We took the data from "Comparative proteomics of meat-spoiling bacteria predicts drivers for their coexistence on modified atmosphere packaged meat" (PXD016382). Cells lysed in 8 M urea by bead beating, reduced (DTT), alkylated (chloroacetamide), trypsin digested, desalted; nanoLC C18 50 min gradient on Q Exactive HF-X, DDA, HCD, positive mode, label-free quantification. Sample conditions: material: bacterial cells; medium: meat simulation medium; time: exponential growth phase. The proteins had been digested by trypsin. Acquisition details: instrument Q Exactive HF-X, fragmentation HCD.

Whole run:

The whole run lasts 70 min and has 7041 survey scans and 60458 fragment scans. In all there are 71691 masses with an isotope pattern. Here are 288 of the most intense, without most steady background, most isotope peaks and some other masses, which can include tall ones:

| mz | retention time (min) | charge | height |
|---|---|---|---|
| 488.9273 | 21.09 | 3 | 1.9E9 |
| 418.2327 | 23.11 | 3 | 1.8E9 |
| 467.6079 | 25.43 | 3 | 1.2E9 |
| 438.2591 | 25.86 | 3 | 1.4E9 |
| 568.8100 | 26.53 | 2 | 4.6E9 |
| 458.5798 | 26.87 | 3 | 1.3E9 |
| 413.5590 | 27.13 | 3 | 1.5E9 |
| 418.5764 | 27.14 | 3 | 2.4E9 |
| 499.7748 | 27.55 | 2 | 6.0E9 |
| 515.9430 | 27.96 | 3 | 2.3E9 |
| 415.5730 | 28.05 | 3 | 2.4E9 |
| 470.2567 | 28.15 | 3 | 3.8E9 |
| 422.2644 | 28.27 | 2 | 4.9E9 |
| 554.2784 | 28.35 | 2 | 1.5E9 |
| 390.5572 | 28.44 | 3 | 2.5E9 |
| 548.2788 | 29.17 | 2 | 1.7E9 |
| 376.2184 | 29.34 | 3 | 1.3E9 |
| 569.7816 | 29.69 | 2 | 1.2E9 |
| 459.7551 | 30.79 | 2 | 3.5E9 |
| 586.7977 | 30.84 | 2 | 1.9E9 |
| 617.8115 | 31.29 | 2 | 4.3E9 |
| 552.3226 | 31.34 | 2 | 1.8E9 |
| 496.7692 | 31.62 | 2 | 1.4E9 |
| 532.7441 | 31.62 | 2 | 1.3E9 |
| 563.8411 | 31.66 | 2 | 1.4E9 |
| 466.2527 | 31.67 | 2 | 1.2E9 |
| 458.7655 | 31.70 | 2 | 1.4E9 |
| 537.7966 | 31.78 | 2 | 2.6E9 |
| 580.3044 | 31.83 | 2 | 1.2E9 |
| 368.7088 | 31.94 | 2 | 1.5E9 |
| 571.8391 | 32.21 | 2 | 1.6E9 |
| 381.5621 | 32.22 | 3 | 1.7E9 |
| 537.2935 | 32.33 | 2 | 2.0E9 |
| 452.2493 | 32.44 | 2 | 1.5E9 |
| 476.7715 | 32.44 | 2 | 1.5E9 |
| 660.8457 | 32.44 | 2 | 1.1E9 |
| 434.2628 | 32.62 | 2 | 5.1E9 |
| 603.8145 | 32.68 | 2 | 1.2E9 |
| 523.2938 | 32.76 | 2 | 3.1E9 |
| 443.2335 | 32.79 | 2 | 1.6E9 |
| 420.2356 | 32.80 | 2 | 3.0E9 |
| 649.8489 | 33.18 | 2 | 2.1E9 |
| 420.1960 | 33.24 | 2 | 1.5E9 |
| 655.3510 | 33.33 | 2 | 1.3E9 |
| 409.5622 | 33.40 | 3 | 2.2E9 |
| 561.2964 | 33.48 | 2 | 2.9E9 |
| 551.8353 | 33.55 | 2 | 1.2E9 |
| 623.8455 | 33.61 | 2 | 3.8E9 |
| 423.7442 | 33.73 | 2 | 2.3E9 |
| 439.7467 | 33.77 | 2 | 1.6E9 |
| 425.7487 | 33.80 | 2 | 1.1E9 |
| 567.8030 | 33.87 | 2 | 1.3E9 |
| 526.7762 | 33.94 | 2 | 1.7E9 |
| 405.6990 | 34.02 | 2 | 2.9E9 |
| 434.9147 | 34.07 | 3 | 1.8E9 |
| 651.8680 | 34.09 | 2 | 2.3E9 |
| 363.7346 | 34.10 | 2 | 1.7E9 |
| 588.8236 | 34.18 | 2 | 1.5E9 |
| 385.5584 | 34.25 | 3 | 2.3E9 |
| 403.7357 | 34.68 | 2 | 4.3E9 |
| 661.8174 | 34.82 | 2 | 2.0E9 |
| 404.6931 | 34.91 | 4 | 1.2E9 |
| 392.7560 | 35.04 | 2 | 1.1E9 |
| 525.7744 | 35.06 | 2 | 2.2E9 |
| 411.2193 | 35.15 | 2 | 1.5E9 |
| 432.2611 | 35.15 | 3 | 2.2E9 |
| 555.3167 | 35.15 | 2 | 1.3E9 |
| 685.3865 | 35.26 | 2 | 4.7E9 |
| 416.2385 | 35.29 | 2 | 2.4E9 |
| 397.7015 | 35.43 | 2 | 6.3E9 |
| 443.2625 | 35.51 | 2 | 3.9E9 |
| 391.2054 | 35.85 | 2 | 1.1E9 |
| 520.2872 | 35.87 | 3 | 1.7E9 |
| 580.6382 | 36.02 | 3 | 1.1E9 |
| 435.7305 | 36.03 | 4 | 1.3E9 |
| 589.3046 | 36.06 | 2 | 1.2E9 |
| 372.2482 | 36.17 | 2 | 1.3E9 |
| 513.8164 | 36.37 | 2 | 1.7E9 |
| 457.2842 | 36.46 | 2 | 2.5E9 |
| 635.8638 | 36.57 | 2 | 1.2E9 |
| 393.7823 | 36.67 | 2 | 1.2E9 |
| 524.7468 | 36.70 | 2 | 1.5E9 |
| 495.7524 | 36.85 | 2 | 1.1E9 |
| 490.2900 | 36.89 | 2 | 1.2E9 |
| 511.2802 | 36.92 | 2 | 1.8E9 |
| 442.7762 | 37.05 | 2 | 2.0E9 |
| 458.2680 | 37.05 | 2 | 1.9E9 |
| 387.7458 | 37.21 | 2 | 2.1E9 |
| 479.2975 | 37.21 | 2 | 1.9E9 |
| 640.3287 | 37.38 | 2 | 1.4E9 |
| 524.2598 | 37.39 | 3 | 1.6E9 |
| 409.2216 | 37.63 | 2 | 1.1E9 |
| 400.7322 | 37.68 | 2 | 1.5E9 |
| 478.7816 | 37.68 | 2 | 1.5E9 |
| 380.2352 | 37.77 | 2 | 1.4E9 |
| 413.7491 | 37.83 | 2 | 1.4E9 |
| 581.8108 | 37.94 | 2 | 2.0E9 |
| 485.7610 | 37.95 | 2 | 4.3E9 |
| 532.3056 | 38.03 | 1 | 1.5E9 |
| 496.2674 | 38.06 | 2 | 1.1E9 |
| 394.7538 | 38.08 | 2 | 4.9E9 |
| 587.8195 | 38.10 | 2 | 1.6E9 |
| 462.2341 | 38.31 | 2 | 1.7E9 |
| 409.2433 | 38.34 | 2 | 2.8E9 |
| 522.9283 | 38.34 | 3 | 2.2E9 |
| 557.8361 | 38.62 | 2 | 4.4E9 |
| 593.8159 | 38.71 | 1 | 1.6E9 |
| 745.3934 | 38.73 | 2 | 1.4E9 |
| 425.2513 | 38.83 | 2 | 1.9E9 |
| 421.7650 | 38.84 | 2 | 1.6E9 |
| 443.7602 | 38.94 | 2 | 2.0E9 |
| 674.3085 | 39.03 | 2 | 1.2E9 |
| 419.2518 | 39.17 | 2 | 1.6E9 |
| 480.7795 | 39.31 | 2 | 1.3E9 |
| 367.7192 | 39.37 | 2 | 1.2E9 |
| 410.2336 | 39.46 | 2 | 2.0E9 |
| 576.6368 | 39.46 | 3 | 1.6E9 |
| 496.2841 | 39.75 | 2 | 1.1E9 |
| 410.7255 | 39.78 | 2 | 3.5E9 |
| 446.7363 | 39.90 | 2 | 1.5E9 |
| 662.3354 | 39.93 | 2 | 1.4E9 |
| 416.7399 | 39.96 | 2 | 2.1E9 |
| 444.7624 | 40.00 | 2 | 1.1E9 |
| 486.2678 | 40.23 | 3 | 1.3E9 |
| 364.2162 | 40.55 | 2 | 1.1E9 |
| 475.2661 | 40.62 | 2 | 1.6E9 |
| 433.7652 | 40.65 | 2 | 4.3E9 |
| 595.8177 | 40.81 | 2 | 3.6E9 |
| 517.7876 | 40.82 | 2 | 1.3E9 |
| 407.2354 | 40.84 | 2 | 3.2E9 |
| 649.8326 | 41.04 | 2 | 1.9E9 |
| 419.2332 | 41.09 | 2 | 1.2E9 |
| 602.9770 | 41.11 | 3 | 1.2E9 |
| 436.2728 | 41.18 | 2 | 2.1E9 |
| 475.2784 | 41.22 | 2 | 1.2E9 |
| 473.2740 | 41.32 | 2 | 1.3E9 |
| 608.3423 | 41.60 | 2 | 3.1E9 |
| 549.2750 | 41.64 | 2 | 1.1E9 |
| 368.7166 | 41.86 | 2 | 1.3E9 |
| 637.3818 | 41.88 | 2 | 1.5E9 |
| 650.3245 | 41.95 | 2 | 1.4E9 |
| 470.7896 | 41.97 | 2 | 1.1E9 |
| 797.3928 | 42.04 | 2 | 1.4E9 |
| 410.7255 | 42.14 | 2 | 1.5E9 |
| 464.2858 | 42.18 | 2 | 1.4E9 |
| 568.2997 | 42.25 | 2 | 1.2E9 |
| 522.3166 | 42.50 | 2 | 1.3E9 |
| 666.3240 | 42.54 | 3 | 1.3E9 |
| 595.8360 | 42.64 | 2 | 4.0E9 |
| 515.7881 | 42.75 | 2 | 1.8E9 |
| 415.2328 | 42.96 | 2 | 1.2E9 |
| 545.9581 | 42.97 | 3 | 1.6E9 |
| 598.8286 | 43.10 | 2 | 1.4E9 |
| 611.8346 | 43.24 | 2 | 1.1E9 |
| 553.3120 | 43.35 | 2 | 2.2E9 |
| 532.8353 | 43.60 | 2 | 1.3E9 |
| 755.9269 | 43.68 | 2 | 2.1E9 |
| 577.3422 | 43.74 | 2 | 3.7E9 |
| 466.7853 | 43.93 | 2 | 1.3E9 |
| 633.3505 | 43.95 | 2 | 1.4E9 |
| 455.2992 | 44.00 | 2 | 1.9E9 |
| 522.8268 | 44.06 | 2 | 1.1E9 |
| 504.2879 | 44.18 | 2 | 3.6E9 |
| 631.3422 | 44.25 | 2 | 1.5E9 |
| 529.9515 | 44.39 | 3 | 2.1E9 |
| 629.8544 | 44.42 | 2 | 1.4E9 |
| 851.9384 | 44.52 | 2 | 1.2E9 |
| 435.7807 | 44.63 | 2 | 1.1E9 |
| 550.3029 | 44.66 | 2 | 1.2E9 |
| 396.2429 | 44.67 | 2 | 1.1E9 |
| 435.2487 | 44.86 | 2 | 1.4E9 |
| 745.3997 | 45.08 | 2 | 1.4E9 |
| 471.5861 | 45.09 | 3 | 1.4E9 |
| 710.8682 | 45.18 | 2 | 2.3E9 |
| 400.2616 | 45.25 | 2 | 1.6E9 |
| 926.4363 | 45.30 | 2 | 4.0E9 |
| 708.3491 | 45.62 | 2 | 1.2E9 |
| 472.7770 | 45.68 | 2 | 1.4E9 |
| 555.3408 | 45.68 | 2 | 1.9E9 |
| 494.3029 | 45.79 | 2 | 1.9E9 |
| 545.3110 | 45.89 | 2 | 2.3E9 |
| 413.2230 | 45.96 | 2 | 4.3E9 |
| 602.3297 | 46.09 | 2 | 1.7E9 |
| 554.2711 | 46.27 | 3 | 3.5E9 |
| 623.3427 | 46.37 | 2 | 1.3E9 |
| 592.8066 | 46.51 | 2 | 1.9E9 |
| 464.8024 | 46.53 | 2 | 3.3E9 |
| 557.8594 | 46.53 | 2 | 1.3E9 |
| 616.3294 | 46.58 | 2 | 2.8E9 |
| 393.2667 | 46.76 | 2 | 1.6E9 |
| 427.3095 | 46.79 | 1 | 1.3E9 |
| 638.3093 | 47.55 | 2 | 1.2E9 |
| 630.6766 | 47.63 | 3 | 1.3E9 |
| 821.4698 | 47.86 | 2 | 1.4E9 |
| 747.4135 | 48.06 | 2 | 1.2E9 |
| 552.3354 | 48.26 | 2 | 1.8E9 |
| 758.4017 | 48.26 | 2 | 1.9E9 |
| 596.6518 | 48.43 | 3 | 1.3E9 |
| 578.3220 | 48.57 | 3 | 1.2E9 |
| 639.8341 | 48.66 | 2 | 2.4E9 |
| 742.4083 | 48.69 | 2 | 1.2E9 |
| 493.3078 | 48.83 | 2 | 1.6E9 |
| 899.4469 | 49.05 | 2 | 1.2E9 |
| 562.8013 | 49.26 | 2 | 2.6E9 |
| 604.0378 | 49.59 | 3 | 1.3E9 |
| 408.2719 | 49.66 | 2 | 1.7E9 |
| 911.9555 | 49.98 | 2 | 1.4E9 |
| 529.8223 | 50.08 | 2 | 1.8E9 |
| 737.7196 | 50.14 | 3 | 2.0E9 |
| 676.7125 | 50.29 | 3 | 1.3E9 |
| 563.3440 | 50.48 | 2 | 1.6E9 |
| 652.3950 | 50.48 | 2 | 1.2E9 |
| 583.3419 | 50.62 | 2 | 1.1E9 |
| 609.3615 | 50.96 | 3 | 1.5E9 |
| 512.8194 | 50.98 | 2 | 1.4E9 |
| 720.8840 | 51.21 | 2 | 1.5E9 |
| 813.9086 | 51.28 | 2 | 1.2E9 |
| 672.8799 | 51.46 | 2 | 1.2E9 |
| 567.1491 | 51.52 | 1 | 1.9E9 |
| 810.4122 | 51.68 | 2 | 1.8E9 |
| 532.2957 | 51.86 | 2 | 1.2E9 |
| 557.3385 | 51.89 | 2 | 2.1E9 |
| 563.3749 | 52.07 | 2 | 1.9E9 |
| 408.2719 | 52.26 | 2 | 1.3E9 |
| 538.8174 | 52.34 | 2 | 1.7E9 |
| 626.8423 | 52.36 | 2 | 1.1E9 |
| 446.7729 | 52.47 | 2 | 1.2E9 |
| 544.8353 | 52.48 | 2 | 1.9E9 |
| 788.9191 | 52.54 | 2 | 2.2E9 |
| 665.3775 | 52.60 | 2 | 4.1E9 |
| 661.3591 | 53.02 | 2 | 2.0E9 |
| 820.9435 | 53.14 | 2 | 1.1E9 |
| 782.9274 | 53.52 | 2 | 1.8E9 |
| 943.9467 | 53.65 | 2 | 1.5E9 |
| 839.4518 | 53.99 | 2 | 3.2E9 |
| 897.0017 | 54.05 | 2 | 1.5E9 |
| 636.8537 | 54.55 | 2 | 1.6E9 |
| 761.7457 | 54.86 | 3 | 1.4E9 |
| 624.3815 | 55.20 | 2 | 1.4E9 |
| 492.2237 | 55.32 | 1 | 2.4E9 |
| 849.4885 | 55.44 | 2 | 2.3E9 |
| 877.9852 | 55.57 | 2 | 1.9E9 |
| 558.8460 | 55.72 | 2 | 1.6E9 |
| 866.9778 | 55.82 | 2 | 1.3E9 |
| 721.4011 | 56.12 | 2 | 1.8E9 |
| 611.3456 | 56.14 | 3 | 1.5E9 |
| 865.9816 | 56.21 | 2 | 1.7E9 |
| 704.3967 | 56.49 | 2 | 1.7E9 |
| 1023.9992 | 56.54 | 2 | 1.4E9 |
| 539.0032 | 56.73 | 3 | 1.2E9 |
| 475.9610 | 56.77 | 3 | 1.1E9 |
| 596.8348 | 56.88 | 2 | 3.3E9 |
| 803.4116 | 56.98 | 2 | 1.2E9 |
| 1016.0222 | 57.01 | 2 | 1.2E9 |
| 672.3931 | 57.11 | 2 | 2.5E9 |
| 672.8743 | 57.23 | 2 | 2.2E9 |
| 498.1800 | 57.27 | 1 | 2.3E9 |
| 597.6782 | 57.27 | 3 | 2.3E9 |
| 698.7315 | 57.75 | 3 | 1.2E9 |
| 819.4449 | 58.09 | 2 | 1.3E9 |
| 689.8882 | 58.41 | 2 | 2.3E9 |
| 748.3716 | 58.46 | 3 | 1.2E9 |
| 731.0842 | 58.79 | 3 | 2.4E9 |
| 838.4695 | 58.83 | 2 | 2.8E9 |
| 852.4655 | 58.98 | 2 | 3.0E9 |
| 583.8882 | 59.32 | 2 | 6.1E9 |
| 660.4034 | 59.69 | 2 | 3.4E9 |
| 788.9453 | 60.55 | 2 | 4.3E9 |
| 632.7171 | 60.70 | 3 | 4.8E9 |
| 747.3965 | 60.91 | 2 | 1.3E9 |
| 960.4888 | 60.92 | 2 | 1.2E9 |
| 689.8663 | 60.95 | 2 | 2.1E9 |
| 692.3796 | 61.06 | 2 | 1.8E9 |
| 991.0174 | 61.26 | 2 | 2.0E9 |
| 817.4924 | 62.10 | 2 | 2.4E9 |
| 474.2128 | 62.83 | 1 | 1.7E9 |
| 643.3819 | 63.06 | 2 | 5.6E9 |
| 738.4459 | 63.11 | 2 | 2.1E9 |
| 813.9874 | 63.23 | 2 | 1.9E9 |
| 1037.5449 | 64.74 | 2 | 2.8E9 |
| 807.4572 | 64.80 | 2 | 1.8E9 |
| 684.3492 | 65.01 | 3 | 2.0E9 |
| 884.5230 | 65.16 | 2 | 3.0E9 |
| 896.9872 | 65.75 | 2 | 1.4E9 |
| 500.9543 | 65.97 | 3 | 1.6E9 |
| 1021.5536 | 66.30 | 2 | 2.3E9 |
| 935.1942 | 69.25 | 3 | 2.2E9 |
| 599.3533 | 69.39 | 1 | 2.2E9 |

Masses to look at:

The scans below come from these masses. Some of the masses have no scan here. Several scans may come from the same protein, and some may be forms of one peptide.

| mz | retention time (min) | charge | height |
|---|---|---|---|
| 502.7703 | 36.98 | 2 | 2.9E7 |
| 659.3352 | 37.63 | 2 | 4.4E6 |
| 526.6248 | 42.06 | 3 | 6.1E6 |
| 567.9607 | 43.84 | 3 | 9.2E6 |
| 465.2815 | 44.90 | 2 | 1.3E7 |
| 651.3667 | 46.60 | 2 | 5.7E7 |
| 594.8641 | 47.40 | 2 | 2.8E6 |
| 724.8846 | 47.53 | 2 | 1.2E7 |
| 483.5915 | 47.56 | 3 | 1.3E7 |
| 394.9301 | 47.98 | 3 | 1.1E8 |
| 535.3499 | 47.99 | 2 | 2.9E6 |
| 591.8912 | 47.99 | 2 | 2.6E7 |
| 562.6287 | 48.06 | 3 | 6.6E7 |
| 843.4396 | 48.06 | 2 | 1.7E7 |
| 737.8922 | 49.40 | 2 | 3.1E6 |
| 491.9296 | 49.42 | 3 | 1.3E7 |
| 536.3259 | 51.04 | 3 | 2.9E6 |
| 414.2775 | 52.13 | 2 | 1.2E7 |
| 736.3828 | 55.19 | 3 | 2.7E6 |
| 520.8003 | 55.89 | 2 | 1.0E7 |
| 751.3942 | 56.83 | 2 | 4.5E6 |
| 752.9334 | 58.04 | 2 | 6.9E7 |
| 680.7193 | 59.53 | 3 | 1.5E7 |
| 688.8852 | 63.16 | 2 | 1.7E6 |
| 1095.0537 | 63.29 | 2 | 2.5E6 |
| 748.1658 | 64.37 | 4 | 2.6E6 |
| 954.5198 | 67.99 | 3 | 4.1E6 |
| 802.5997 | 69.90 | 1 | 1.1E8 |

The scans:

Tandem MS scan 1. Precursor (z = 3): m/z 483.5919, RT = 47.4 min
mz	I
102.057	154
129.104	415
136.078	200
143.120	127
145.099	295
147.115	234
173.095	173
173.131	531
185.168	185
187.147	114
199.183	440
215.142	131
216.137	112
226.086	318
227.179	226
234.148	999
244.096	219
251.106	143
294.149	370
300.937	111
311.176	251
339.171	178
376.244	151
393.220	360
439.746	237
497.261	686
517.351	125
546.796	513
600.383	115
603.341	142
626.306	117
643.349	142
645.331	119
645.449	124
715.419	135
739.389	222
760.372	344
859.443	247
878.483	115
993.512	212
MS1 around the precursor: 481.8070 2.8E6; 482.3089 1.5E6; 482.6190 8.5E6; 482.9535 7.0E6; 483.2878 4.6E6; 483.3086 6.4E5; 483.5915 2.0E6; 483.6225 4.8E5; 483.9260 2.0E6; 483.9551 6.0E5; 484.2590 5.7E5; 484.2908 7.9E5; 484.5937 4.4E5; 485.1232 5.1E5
Proposed sequence: ENIVDYLRPDSK - confident, 99%
Ions assigned: y(1) = 147.12; y(2) = 234.15; y(6) = 715.42; y(7) = 878.48; y(7)++ = 439.75; y(8) = 993.51; y(8)++ = 497.26; y(9)++ = 546.80; y(10)++ = 603.34; b(2) = 244.10; y(1)-H2O = 129.10; y(2)-H2O = 216.14; b(2)-H2O = 226.09; b(3)-H2O = 339.17; a(1) = 102.06; Y immonium = 136.08

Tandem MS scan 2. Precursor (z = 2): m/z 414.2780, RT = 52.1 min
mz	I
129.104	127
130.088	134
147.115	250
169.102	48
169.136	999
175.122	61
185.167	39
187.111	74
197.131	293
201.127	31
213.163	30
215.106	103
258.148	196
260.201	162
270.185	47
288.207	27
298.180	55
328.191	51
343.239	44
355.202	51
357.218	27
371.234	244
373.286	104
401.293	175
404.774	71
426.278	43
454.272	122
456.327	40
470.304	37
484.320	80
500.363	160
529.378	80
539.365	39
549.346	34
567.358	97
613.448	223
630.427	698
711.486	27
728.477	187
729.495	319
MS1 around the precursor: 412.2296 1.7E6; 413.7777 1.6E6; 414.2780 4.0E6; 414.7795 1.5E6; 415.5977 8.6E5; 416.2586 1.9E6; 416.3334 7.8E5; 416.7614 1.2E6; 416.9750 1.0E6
Proposed sequence: VDLVILR - fairly confident, 95%
Ions assigned: y(1) = 175.12; y(2) = 288.21; y(3) = 401.29; y(4) = 500.36; y(5) = 613.45; y(6) = 728.48; b(2) = 215.11; b(3) = 328.19; a(2) = 187.11

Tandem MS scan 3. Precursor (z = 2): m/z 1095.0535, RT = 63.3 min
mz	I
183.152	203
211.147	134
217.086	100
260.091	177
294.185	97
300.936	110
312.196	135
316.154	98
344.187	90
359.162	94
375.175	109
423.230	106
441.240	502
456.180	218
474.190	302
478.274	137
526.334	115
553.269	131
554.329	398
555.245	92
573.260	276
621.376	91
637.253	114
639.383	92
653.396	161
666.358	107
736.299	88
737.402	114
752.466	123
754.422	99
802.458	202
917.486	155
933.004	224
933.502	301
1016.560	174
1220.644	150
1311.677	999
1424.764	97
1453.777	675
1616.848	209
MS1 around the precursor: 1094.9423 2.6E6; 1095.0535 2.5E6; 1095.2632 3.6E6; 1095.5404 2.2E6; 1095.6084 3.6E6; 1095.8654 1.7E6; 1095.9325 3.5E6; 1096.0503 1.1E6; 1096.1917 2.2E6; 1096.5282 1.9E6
Proposed sequence: SGDVDVYPEFSGTVLETFVK - fairly confident, 90%
Ions assigned: y(13) = 1453.78; y(14) = 1616.85; b(3) = 260.09; b(4) = 359.16; b(5) = 474.19; b(6) = 573.26; b(5)-H2O = 456.18; b(6)-H2O = 555.25; LET internal = 344.19

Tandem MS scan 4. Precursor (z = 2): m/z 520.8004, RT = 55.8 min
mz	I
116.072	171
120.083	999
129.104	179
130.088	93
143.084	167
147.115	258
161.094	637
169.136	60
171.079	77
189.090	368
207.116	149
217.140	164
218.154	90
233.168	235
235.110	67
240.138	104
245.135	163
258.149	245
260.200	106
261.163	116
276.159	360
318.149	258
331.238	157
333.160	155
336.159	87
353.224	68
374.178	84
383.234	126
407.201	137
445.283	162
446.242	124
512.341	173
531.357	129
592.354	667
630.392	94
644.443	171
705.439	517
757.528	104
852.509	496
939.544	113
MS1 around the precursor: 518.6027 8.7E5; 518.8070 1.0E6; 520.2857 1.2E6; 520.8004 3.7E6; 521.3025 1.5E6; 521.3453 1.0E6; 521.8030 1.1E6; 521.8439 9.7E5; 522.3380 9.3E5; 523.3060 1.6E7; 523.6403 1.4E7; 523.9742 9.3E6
Proposed sequence: TSFLFNALK - confident, 99%
Ions assigned: y(1) = 147.12; y(2) = 260.20; y(3) = 331.24; y(4) = 445.28; y(5) = 592.35; y(6) = 705.44; y(6)++ = 353.22; y(7) = 852.51; y(8) = 939.54; b(2) = 189.09; b(3) = 336.16; y(1)-H2O = 129.10; y(1)-NH3 = 130.09; b(2)-H2O = 171.08; b(3)-H2O = 318.15; a(2) = 161.09; SF-CO internal = 207.12; FL-CO internal = 233.17; SF internal = 235.11; FL internal = 261.16; FNA internal = 333.16; F immonium = 120.08

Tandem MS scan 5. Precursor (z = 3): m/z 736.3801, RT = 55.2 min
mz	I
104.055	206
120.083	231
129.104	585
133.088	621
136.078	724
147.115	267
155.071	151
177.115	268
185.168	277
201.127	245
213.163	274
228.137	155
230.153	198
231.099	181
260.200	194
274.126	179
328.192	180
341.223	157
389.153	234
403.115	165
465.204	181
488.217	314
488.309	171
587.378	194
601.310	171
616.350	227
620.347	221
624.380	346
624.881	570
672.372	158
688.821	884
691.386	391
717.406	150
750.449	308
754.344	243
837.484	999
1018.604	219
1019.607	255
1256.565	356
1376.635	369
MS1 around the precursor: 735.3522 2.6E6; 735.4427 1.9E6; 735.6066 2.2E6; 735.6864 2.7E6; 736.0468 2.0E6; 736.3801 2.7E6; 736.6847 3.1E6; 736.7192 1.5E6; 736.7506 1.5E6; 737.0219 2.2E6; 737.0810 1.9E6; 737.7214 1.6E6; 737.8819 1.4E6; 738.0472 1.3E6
Proposed sequence: KNTYLAYDGDDISYVDILK isolated at M+1 - confident, 99%
Ions assigned: y(1) = 147.12; y(2) = 260.20; y(4) = 488.31; y(5) = 587.38; y(6) = 750.45; y(7) = 837.48; b(5) = 620.35; b(6) = 691.39; b(11) = 1256.57; y(1)-H2O = 129.10; VDI internal = 328.19; DGDD internal = 403.12; SYVD internal = 465.20; Y immonium = 136.08

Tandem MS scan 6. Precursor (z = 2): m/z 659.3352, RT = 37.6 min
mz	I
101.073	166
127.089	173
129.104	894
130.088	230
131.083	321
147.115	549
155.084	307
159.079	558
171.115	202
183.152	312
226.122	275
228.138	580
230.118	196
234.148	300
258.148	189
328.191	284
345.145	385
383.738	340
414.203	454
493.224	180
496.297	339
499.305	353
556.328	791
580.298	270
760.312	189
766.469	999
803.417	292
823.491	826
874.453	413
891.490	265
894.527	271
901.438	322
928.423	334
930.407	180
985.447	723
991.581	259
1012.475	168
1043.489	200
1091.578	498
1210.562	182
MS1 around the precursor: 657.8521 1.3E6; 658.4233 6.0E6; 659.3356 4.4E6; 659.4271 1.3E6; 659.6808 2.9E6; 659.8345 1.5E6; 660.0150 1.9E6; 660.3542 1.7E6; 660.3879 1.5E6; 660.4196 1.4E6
Proposed sequence: SAADVAHDYLQK - confident, 99%
Ions assigned: y(1) = 147.12; y(6) = 803.42; y(7) = 874.45; y(10)++ = 580.30; b(2) = 159.08; b(3) = 230.12; b(4) = 345.15; b(9) = 930.41; b(10) = 1043.49; y(1)-H2O = 129.10; y(1)-NH3 = 130.09; y(2)-NH3 = 258.15; a(2) = 131.08; Q immonium = 101.07

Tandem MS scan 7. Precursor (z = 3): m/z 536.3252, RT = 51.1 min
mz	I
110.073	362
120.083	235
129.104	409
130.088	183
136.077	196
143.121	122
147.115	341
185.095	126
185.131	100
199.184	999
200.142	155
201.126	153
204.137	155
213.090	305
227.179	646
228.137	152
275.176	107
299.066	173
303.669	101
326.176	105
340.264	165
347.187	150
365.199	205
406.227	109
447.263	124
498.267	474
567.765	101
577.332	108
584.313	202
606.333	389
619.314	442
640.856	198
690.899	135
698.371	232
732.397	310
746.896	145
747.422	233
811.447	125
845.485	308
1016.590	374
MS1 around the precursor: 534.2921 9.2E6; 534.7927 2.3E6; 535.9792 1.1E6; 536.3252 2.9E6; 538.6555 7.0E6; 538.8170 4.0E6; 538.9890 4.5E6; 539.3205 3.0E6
Proposed sequence: IINIHPSLLPAYAGK - confident, 99%
Ions assigned: y(1) = 147.12; y(2) = 204.14; y(3) = 275.18; y(6) = 606.33; y(6)++ = 303.67; y(10) = 1016.59; y(11)++ = 577.33; y(13)++ = 690.90; b(2) = 227.18; y(1)-H2O = 129.10; y(1)-NH3 = 130.09; a(2) = 199.18; PS internal = 185.10; IN-CO internal = 200.14; SL internal = 201.13; IN internal = 228.14; NIH internal = 365.20; H immonium = 110.07; Y immonium = 136.08

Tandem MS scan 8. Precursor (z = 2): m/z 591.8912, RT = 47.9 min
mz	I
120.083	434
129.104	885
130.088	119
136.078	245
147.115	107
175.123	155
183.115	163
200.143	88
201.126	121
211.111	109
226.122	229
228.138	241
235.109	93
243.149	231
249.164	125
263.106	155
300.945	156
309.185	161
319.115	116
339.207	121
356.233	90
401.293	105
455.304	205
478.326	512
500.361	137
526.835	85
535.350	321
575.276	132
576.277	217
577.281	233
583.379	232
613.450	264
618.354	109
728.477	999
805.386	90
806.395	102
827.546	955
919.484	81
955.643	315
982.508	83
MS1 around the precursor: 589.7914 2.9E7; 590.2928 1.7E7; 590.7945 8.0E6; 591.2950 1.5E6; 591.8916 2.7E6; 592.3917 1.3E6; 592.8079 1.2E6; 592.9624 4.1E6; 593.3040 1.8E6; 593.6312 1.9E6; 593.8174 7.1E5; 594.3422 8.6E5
Against scan 2, this peptide measures about 355.23 Da heavier. The peaks in common include that scan's y(1), y(3), y(4), y(5) and y(6).
Proposed sequence: INKVDLVILR - confident, 99%
Ions assigned: y(1) = 175.12; y(3) = 401.29; y(4) = 500.36; y(5) = 613.45; y(6) = 728.48; y(7) = 827.55; y(8) = 955.64; y(8)++ = 478.33; y(9)++ = 535.35; b(2) = 228.14; b(3) = 356.23; b(4) = 455.30; y(9)-NH3++ = 526.84; b(2)-NH3 = 211.11; b(3)-NH3 = 339.21; a(2) = 200.14; prec-NH3++ = 583.38; NK internal = 243.15

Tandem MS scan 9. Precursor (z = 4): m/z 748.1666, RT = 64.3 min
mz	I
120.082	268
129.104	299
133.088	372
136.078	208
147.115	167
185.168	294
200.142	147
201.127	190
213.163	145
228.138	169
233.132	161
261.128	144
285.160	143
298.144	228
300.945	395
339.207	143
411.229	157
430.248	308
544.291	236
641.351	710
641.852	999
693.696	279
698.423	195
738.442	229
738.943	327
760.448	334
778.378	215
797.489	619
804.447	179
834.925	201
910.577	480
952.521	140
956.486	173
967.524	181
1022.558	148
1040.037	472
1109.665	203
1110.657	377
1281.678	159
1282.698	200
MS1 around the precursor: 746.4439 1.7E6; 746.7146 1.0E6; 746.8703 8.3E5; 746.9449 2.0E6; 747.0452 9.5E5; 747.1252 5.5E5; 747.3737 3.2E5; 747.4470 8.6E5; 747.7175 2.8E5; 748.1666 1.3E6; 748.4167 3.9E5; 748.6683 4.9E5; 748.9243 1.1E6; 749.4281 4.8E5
Proposed sequence: KLVIDEVIPAELLDDETKYFINPTGR isolated at M+1 - fairly confident, 90%
Ions assigned: y(4) = 430.25; y(5) = 544.29; y(7) = 804.45; y(8) = 967.52; y(13)++ = 778.38; y(14)++ = 834.93; y(18)++ = 1040.04; y(18)+++ = 693.70; b(6) = 698.42; b(7) = 797.49; b(8) = 910.58; PAE internal = 298.14; IPAE internal = 411.23; F immonium = 120.08; Y immonium = 136.08

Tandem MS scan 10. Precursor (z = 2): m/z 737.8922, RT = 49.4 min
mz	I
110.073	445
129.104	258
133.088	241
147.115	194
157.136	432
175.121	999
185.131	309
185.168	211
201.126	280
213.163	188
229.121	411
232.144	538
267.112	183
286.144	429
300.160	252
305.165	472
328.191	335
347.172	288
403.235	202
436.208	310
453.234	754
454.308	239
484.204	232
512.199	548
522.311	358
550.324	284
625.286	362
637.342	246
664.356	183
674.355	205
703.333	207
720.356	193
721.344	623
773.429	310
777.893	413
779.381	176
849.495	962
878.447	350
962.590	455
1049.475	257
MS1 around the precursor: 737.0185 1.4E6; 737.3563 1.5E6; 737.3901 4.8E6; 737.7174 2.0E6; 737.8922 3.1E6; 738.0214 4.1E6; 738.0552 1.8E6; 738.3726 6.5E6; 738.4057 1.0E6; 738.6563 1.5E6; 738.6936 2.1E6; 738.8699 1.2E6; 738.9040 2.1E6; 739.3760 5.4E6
Proposed sequence: MNEHILVDYIAR isolated at M+1 - confident, 99%
Ions assigned: y(1) = 175.12; y(4) = 522.31; y(5) = 637.34; y(7) = 849.50; y(9)++ = 550.32; b(4) = 512.20; b(5) = 625.29; b(6)-H2O = 720.36; b(6)-NH3 = 721.34; a(4) = 484.20; LVD internal = 328.19; H immonium = 110.07

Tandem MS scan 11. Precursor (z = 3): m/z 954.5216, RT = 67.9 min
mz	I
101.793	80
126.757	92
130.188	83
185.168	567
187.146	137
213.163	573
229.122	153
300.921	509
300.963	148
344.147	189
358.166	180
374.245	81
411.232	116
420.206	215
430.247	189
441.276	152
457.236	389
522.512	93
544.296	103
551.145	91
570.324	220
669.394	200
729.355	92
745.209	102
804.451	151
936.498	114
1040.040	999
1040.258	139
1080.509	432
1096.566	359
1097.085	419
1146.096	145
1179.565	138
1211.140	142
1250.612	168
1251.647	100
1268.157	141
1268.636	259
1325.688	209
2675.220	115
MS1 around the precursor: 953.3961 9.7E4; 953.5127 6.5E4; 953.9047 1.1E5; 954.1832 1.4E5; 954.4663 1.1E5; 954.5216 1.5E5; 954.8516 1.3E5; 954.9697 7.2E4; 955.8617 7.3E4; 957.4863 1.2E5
Proposed sequence: LVIDEVIPAELLDDETKYFINPTGR isolated at M+1 - fairly confident, 90%
Ions assigned: y(4) = 430.25; y(5) = 544.30; y(7) = 804.45; y(11) = 1325.69; y(18)++ = 1040.04; y(19)++ = 1096.57; y(20)++ = 1146.10; y(22)++ = 1268.16; b(2) = 213.16; b(4) = 441.28; b(5) = 570.32; b(6) = 669.39; a(2) = 185.17; ID internal = 229.12; IDE internal = 358.17; IPAE internal = 411.23; VIDE internal = 457.24

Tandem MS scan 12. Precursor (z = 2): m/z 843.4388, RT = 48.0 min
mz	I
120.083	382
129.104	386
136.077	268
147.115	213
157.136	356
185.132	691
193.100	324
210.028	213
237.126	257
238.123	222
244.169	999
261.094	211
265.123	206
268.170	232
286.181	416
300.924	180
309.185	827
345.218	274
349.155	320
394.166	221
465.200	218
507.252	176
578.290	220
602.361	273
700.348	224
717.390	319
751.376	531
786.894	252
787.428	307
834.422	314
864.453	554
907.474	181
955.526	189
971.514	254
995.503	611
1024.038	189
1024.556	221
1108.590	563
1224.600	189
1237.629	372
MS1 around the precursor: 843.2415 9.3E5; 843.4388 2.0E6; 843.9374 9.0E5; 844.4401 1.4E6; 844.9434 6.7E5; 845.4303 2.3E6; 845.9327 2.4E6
Proposed sequence: IATYELMFDKETPK - confident, 99%
Ions assigned: y(1) = 147.12; y(2) = 244.17; y(3) = 345.22; y(5) = 602.36; y(6) = 717.39; y(7) = 864.45; y(8) = 995.50; y(9) = 1108.59; y(10) = 1237.63; y(12)++ = 751.38; y(13)++ = 786.89; b(2) = 185.13; b(3) = 286.18; b(5) = 578.29; y(1)-H2O = 129.10; b(3)-H2O = 268.17; a(2) = 157.14; TY-CO internal = 237.13; TY internal = 265.12; TYE internal = 394.17; TYEL internal = 507.25; F immonium = 120.08; Y immonium = 136.08

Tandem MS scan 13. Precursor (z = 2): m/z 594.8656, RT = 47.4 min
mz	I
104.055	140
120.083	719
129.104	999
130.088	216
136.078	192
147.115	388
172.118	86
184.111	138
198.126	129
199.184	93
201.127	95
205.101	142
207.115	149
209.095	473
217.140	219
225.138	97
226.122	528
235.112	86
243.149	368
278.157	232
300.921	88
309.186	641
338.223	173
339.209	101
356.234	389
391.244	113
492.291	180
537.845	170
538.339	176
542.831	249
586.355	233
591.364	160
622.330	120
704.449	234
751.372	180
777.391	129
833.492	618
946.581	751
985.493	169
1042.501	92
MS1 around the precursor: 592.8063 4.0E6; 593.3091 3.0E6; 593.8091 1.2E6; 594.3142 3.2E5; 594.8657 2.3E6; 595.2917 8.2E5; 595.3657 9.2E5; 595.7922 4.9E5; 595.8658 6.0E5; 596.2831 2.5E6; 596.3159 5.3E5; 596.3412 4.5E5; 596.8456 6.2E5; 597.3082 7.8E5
Proposed sequence: NKLEIVTLMK - confident, 99%
Ions assigned: y(1) = 147.12; y(2) = 278.16; y(3) = 391.24; y(4) = 492.29; y(5) = 591.36; y(6) = 704.45; y(7) = 833.49; y(8) = 946.58; y(9)++ = 537.85; b(2) = 243.15; b(3) = 356.23; y(1)-H2O = 129.10; y(1)-NH3 = 130.09; b(2)-H2O = 225.14; b(2)-NH3 = 226.12; b(3)-H2O = 338.22; b(3)-NH3 = 339.21; prec-NH3++ = 586.36; VT internal = 201.13; M immonium = 104.06

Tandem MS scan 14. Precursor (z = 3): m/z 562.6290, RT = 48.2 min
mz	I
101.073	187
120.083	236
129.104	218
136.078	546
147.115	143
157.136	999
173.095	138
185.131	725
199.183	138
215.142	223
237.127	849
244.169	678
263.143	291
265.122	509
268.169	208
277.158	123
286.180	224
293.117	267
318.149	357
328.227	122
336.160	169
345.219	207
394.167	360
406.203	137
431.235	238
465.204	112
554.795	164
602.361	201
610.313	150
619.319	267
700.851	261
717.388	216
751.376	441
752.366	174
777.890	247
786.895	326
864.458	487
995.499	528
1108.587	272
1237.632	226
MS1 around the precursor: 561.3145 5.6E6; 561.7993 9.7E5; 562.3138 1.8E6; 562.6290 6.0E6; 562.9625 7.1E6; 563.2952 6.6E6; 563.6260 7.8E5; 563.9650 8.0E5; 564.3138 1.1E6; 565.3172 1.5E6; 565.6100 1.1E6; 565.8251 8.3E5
The same neutral mass as scan 12, in a different charge state and at about the same time. Shared peaks include scan 12's y(5), y(6), y(7), y(8), y(9), y(10), y(12)++ and y(13)++.
Proposed sequence: IATYELMFDKETPK - confident, 99%
Ions assigned: y(1) = 147.12; y(2) = 244.17; y(3) = 345.22; y(5) = 602.36; y(6) = 717.39; y(7) = 864.46; y(8) = 995.50; y(9) = 1108.59; y(9)++ = 554.80; y(10) = 1237.63; y(10)++ = 619.32; y(11)++ = 700.85; y(12)++ = 751.38; y(13)++ = 786.90; b(2) = 185.13; b(3) = 286.18; y(1)-H2O = 129.10; y(10)-H2O++ = 610.31; y(13)-H2O++ = 777.89; b(3)-H2O = 268.17; b(4)-H2O = 431.24; a(2) = 157.14; AT internal = 173.10; TY-CO internal = 237.13; TY internal = 265.12; YE internal = 293.12; ATY-H2O internal = 318.15; ATY internal = 336.16; TYE internal = 394.17; YEL internal = 406.20; ATYE internal = 465.20; F immonium = 120.08; Y immonium = 136.08

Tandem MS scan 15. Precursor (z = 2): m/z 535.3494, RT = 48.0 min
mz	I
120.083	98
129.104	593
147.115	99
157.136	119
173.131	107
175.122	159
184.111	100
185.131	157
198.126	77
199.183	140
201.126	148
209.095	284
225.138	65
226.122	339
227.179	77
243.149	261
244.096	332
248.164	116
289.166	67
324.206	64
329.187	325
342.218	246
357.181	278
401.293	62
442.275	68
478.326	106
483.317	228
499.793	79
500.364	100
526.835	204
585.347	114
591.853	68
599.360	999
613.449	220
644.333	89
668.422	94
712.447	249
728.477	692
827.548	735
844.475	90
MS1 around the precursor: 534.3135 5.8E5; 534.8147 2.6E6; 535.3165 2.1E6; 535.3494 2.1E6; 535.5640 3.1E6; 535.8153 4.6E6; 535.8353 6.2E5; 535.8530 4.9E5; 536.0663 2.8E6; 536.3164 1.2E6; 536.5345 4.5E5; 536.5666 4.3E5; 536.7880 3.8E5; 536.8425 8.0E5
Relative to scan 8, the neutral mass is about 113.08 Da lighter. The two peak together, so the shorter may have broken off the longer in the ion source. The peaks in common include scan 8's y(1), y(3), y(4), y(5), y(6), y(7) and y(8)++. Shifted by that mass: scan 8's b(3) to 243.15 (b(2) here), b(4) to 342.22 (b(3) here).
Proposed sequence: NKVDLVILR - confident, 99%
Ions assigned: y(1) = 175.12; y(3) = 401.29; y(4) = 500.36; y(5) = 613.45; y(6) = 728.48; y(7) = 827.55; y(8)++ = 478.33; b(2) = 243.15; b(3) = 342.22; b(2)-H2O = 225.14; b(2)-NH3 = 226.12; b(3)-H2O = 324.21; prec-NH3++ = 526.84

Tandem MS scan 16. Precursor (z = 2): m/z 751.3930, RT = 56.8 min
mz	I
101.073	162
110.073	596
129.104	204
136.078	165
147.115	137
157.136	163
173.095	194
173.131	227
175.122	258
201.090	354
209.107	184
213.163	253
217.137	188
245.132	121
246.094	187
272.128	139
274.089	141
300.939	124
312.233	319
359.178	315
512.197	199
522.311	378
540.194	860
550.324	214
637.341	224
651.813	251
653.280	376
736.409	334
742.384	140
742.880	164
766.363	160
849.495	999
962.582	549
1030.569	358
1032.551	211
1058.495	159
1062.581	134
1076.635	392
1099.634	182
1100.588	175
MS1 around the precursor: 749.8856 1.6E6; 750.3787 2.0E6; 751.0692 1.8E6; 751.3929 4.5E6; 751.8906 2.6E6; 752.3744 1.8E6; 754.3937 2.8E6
Proposed sequence: (fo)-MNEHILVDYIAR - leaning, 80%; or anything else - doubtful, 20%
Ions assigned: y(1) = 175.12; y(4) = 522.31; y(5) = 637.34; y(6) = 736.41; y(7) = 849.50; y(8) = 962.58; y(9) = 1099.63; y(9)++ = 550.32; b(2) = 274.09; b(4) = 540.19; b(5) = 653.28; b(6) = 766.36; a(2) = 246.09; a(4) = 512.20; prec-H2O++ = 742.38; prec-NH3++ = 742.88; LV internal = 213.16; H immonium = 110.07; Y immonium = 136.08

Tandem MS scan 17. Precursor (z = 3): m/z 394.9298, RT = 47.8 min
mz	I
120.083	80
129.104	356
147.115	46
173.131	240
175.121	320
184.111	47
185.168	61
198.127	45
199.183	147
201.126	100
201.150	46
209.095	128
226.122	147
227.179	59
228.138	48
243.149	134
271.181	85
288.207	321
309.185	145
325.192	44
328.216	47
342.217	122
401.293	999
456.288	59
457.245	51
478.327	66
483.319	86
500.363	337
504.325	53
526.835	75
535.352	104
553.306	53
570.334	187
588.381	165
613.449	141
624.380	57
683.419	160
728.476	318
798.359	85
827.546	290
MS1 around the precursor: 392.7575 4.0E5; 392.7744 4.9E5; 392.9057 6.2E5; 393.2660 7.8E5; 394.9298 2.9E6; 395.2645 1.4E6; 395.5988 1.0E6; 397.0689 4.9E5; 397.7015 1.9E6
Same neutral mass as scan 8, in a different charge state and at about the same time. Shared peaks include that scan's y(1), y(3), y(4), y(5), y(6), y(7), y(8)++ and y(9)++.
Proposed sequence: INKVDLVILR - confident, 99%
Ions assigned: y(1) = 175.12; y(2) = 288.21; y(3) = 401.29; y(3)++ = 201.15; y(4) = 500.36; y(5) = 613.45; y(6) = 728.48; y(7) = 827.55; y(8)++ = 478.33; y(9)++ = 535.35; b(2) = 228.14; b(5) = 570.33; b(6) = 683.42; y(2)-NH3 = 271.18; y(9)-NH3++ = 526.84; b(5)-NH3 = 553.31; IL-CO internal = 199.18; IL internal = 227.18; NK internal = 243.15; NKV internal = 342.22; KVDL internal = 456.29; NKVD internal = 457.25

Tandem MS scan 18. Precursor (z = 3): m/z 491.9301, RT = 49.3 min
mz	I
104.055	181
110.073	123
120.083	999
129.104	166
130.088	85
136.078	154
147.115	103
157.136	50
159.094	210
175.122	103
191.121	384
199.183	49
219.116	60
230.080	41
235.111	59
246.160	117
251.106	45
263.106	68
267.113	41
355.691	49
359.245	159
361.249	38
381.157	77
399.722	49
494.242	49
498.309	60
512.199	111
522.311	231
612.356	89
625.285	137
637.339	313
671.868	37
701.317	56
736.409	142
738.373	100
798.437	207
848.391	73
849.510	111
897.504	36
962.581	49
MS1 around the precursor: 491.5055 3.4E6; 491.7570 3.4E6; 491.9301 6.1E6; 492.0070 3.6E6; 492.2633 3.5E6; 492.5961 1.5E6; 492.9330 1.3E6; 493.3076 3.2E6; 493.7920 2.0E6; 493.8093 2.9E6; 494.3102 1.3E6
Proposed sequence: MNEHILVDYIAR - confident, 99%
Ions assigned: y(1) = 175.12; y(2) = 246.16; y(3) = 359.25; y(4) = 522.31; y(5) = 637.34; y(6) = 736.41; y(8) = 962.58; y(11)++ = 671.87; b(4) = 512.20; b(5) = 625.29; b(6) = 738.37; NEH internal = 381.16; NEHI internal = 494.24; M immonium = 104.06; H immonium = 110.07; Y immonium = 136.08
Apparently also in the isolation window: AFDNEKVDFVWNHTIK (4+, m/z 491.51): y(1) = 147.12; b(2) = 219.12; y(3) = 361.25; y(4) = 498.31; y(5) = 612.36; y(6) = 798.44; y(7) = 897.50

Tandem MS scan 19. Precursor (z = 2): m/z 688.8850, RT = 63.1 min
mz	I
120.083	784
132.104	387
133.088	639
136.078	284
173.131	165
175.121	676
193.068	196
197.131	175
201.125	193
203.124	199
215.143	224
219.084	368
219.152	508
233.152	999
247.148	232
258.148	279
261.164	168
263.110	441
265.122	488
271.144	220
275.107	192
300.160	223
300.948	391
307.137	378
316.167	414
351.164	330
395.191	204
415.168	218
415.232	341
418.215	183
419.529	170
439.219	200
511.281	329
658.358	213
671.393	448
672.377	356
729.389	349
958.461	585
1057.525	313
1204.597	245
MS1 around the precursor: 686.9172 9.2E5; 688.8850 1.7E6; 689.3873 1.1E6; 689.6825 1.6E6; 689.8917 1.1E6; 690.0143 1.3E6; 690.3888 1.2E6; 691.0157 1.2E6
Proposed sequence: FVNGVISNIAETI - fairly confident, 90%
Ions assigned: y(1) = 132.10; y(2) = 233.15; b(2) = 247.15; b(4) = 418.22; y(2)-H2O = 215.14; y(7)-H2O = 729.39; a(2) = 219.15; F immonium = 120.08

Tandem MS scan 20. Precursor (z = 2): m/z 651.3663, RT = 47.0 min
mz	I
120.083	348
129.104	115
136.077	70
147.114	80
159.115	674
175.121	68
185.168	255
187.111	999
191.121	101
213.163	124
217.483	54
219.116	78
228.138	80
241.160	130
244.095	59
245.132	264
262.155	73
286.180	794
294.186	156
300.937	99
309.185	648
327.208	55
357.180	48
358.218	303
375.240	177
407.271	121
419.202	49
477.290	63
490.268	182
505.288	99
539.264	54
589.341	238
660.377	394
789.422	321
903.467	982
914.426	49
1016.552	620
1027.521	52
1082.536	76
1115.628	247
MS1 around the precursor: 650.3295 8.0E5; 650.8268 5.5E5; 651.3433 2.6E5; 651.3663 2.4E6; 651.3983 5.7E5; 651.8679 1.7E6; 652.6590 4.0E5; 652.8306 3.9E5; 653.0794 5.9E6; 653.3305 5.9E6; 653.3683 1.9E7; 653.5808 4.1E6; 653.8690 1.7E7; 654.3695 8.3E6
Proposed sequence: SVVINEAVDLSR - confident, 99%
Ions assigned: y(1) = 175.12; y(2) = 262.16; y(3) = 375.24; y(4) = 490.27; y(5) = 589.34; y(6) = 660.38; y(7) = 789.42; y(8) = 903.47; y(9) = 1016.55; y(10) = 1115.63; b(2) = 187.11; b(3) = 286.18; a(2) = 159.12; VI-CO internal = 185.17; VI internal = 213.16; IN internal = 228.14; NE internal = 244.10; VIN internal = 327.21; INE internal = 357.18

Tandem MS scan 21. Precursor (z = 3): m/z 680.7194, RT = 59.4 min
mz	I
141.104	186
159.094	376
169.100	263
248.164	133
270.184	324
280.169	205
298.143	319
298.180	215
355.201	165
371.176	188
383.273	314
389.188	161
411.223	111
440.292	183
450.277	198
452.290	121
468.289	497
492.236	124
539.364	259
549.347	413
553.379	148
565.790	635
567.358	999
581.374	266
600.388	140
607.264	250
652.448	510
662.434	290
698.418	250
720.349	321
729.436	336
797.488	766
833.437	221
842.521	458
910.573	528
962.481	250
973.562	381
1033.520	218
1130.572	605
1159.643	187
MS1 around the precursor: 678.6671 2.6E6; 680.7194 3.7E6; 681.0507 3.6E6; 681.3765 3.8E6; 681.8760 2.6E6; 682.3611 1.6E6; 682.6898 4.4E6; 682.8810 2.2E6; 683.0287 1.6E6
Proposed sequence: KLVIDEVIPAELLDDETK - confident, 99%
Ions assigned: y(2) = 248.16; y(4) = 492.24; y(5) = 607.26; y(6) = 720.35; y(7) = 833.44; y(8) = 962.48; y(9) = 1033.52; y(10) = 1130.57; y(10)++ = 565.79; b(6) = 698.42; b(7) = 797.49; b(8) = 910.57; PAE internal = 298.14

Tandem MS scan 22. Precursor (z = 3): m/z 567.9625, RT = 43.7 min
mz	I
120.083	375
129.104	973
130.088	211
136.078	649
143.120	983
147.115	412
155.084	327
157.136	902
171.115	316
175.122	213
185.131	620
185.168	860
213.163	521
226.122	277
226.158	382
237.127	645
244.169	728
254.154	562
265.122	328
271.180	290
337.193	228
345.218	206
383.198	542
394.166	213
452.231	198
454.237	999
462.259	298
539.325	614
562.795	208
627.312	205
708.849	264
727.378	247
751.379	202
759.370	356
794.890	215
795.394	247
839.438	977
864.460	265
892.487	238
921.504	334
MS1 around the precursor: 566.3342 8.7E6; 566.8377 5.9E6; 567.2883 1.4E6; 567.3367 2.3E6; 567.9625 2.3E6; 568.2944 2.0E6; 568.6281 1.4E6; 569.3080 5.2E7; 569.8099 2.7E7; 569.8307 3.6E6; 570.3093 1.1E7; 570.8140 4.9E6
Compared with scan 14, the neutral mass is about 16.00 Da heavier. Recurring here: scan 14's b(2), y(1), y(2), y(3) and y(7). Moved by the same mass, divided by the ion's charge: that scan's y(9)++ to 562.80, y(10)++ to 627.31, y(11)++ to 708.85, y(12)++ to 759.37, y(13)++ to 794.89.
Proposed sequence: IATYELM(ox)FDKETPK - confident, 99%
Ions assigned: y(1) = 147.12; y(2) = 244.17; y(3) = 345.22; y(7) = 864.46; y(9)++ = 562.80; y(10)++ = 627.31; y(11)++ = 708.85; y(12)++ = 759.37; y(13)++ = 794.89; b(2) = 185.13; y(1)-H2O = 129.10; y(1)-NH3 = 130.09; y(2)-H2O = 226.16; y(12)-CH4SO++ = 727.38; a(2) = 157.14; TYE internal = 394.17; F immonium = 120.08; Y immonium = 136.08; y(13)++ 13C = 795.39

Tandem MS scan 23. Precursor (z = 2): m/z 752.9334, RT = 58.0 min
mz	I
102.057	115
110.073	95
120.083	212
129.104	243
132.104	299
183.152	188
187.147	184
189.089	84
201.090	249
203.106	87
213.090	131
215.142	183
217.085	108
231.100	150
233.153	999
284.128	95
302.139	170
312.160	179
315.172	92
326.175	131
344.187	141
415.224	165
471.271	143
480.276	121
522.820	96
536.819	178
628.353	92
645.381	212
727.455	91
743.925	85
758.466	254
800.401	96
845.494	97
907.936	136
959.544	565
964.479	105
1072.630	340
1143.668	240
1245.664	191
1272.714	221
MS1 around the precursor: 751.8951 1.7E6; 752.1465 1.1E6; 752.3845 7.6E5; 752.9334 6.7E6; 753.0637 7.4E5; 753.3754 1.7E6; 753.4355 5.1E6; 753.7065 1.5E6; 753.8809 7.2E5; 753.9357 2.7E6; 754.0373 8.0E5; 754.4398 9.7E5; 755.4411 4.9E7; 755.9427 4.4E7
Proposed sequence: KFVNGVISNIAETI - confident, 98%
Ions assigned: y(1) = 132.10; y(2) = 233.15; b(6) = 645.38; b(7) = 758.47; b(8) = 845.49; b(9) = 959.54; b(9)++ = 480.28; b(10) = 1072.63; b(10)++ = 536.82; b(11) = 1143.67; b(12) = 1272.71; y(2)-H2O = 215.14; y(3)-H2O = 344.19; y(4)-H2O = 415.22; b(6)-NH3 = 628.35; prec-H2O++ = 743.93; AE internal = 201.09; ET-CO internal = 203.11; ET-H2O internal = 213.09; ET internal = 231.10; AET-H2O internal = 284.13; AET internal = 302.14; ISN internal = 315.17; E immonium = 102.06; F immonium = 120.08

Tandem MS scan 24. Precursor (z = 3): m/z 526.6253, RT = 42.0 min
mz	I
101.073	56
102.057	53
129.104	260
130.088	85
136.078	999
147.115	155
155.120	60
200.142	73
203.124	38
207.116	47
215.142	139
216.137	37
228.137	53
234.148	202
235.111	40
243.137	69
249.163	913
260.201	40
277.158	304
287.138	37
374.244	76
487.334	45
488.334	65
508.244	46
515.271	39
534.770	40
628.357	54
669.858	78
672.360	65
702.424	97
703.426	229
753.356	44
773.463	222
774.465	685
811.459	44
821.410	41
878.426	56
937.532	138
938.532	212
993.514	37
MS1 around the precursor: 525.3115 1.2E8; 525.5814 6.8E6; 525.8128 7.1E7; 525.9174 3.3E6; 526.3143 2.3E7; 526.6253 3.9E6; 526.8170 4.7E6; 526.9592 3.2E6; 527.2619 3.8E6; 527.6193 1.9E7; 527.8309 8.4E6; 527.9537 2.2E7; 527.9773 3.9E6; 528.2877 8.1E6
Proposed sequence: KENIVDYLRPDSK isolated at M+1 - leaning, 80%; or anything else - doubtful, 20%
Ions assigned: y(1) = 147.12; y(2) = 234.15; y(8) = 993.51; b(11)++ = 672.36; y(1)-H2O = 129.10; y(1)-NH3 = 130.09; y(2)-H2O = 216.14; E immonium = 102.06; Y immonium = 136.08

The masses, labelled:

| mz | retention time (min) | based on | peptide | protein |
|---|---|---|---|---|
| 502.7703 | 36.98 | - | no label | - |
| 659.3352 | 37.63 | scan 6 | SAADVAHDYLQK | Probable ergothioneine transporter EgtUBC (A0A1D2LYL4) |
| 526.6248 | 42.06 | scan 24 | KENIVDYLRPDSK isolated at M+1 (uncertain) | metK, if the peptide is right |
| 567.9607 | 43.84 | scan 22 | IATYELM(ox)FDKETPK | nusB |
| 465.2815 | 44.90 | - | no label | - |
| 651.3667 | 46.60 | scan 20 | SVVINEAVDLSR | nusB |
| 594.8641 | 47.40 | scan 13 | NKLEIVTLMK | Putative transcriptional regulator, Fnr family (A0A2X0QEI4) |
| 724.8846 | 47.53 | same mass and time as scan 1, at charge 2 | ENIVDYLRPDSK | metK |
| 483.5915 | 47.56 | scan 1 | ENIVDYLRPDSK | metK |
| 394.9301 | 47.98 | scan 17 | INKVDLVILR | nusB |
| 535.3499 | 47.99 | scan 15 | NKVDLVILR | nusB |
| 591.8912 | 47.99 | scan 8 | INKVDLVILR | nusB |
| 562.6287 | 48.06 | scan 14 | IATYELMFDKETPK | nusB |
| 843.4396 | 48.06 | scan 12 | IATYELMFDKETPK | nusB |
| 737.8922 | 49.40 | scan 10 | MNEHILVDYIAR isolated at M+1 | Putative transcriptional regulator, Fnr family (A0A2X0QEI4) |
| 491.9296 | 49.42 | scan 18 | MNEHILVDYIAR | Putative transcriptional regulator, Fnr family (A0A2X0QEI4) |
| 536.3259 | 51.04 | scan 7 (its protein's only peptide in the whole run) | IINIHPSLLPAYAGK | purN (rests on one peptide) |
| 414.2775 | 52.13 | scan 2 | VDLVILR | nusB |
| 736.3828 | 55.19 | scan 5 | KNTYLAYDGDDISYVDILK isolated at M+1 | Putative transcriptional regulator, Fnr family (A0A2X0QEI4) |
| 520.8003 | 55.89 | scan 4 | TSFLFNALK | Probable ergothioneine transporter EgtUBC (A0A1D2LYL4) |
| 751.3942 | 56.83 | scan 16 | (fo)-MNEHILVDYIAR (uncertain) | Putative transcriptional regulator, Fnr family (A0A2X0QEI4), if the peptide is right |
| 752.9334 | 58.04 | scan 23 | KFVNGVISNIAETI | nusB |
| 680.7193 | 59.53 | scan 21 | KLVIDEVIPAELLDDETK | metK |
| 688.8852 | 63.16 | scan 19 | FVNGVISNIAETI | nusB |
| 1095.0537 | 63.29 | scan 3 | SGDVDVYPEFSGTVLETFVK | Probable ergothioneine transporter EgtUBC (A0A1D2LYL4) |
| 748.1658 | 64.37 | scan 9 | KLVIDEVIPAELLDDETKYFINPTGR isolated at M+1 | metK |
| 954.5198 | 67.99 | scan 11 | LVIDEVIPAELLDDETKYFINPTGR isolated at M+1 | metK |
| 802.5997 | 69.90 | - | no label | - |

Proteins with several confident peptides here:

- Scans 1, 9, 11 and 21: 4 peptides of S-adenosylmethionine synthase (metK, A0A1D2LKG8). These scans cover residues 168-179 and 219-244 of its 398 residues. Scan 24 may belong here too.
- Scans 2, 8, 12, 14, 15, 17, 19, 20, 22 and 23: 7 peptides of Transcription antitermination protein NusB (nusB, A0A1D2K6T1). These scans cover residues 70-105 and 114-127 of its 127 residues.
- Scans 3, 4 and 6: 3 peptides of Probable ergothioneine transporter EgtUBC (CNY62_00480, A0A1D2LYL4). These scans cover residues 274-302 and 488-499 of its 503 residues.
- Scans 5, 10, 13 and 18: 3 peptides of Putative transcriptional regulator, Fnr family (BTBSAS_40016, A0A2X0QEI4). These scans cover residues 2-13, 23-41 and 63-72 of its 219 residues. Scan 16 may belong here too.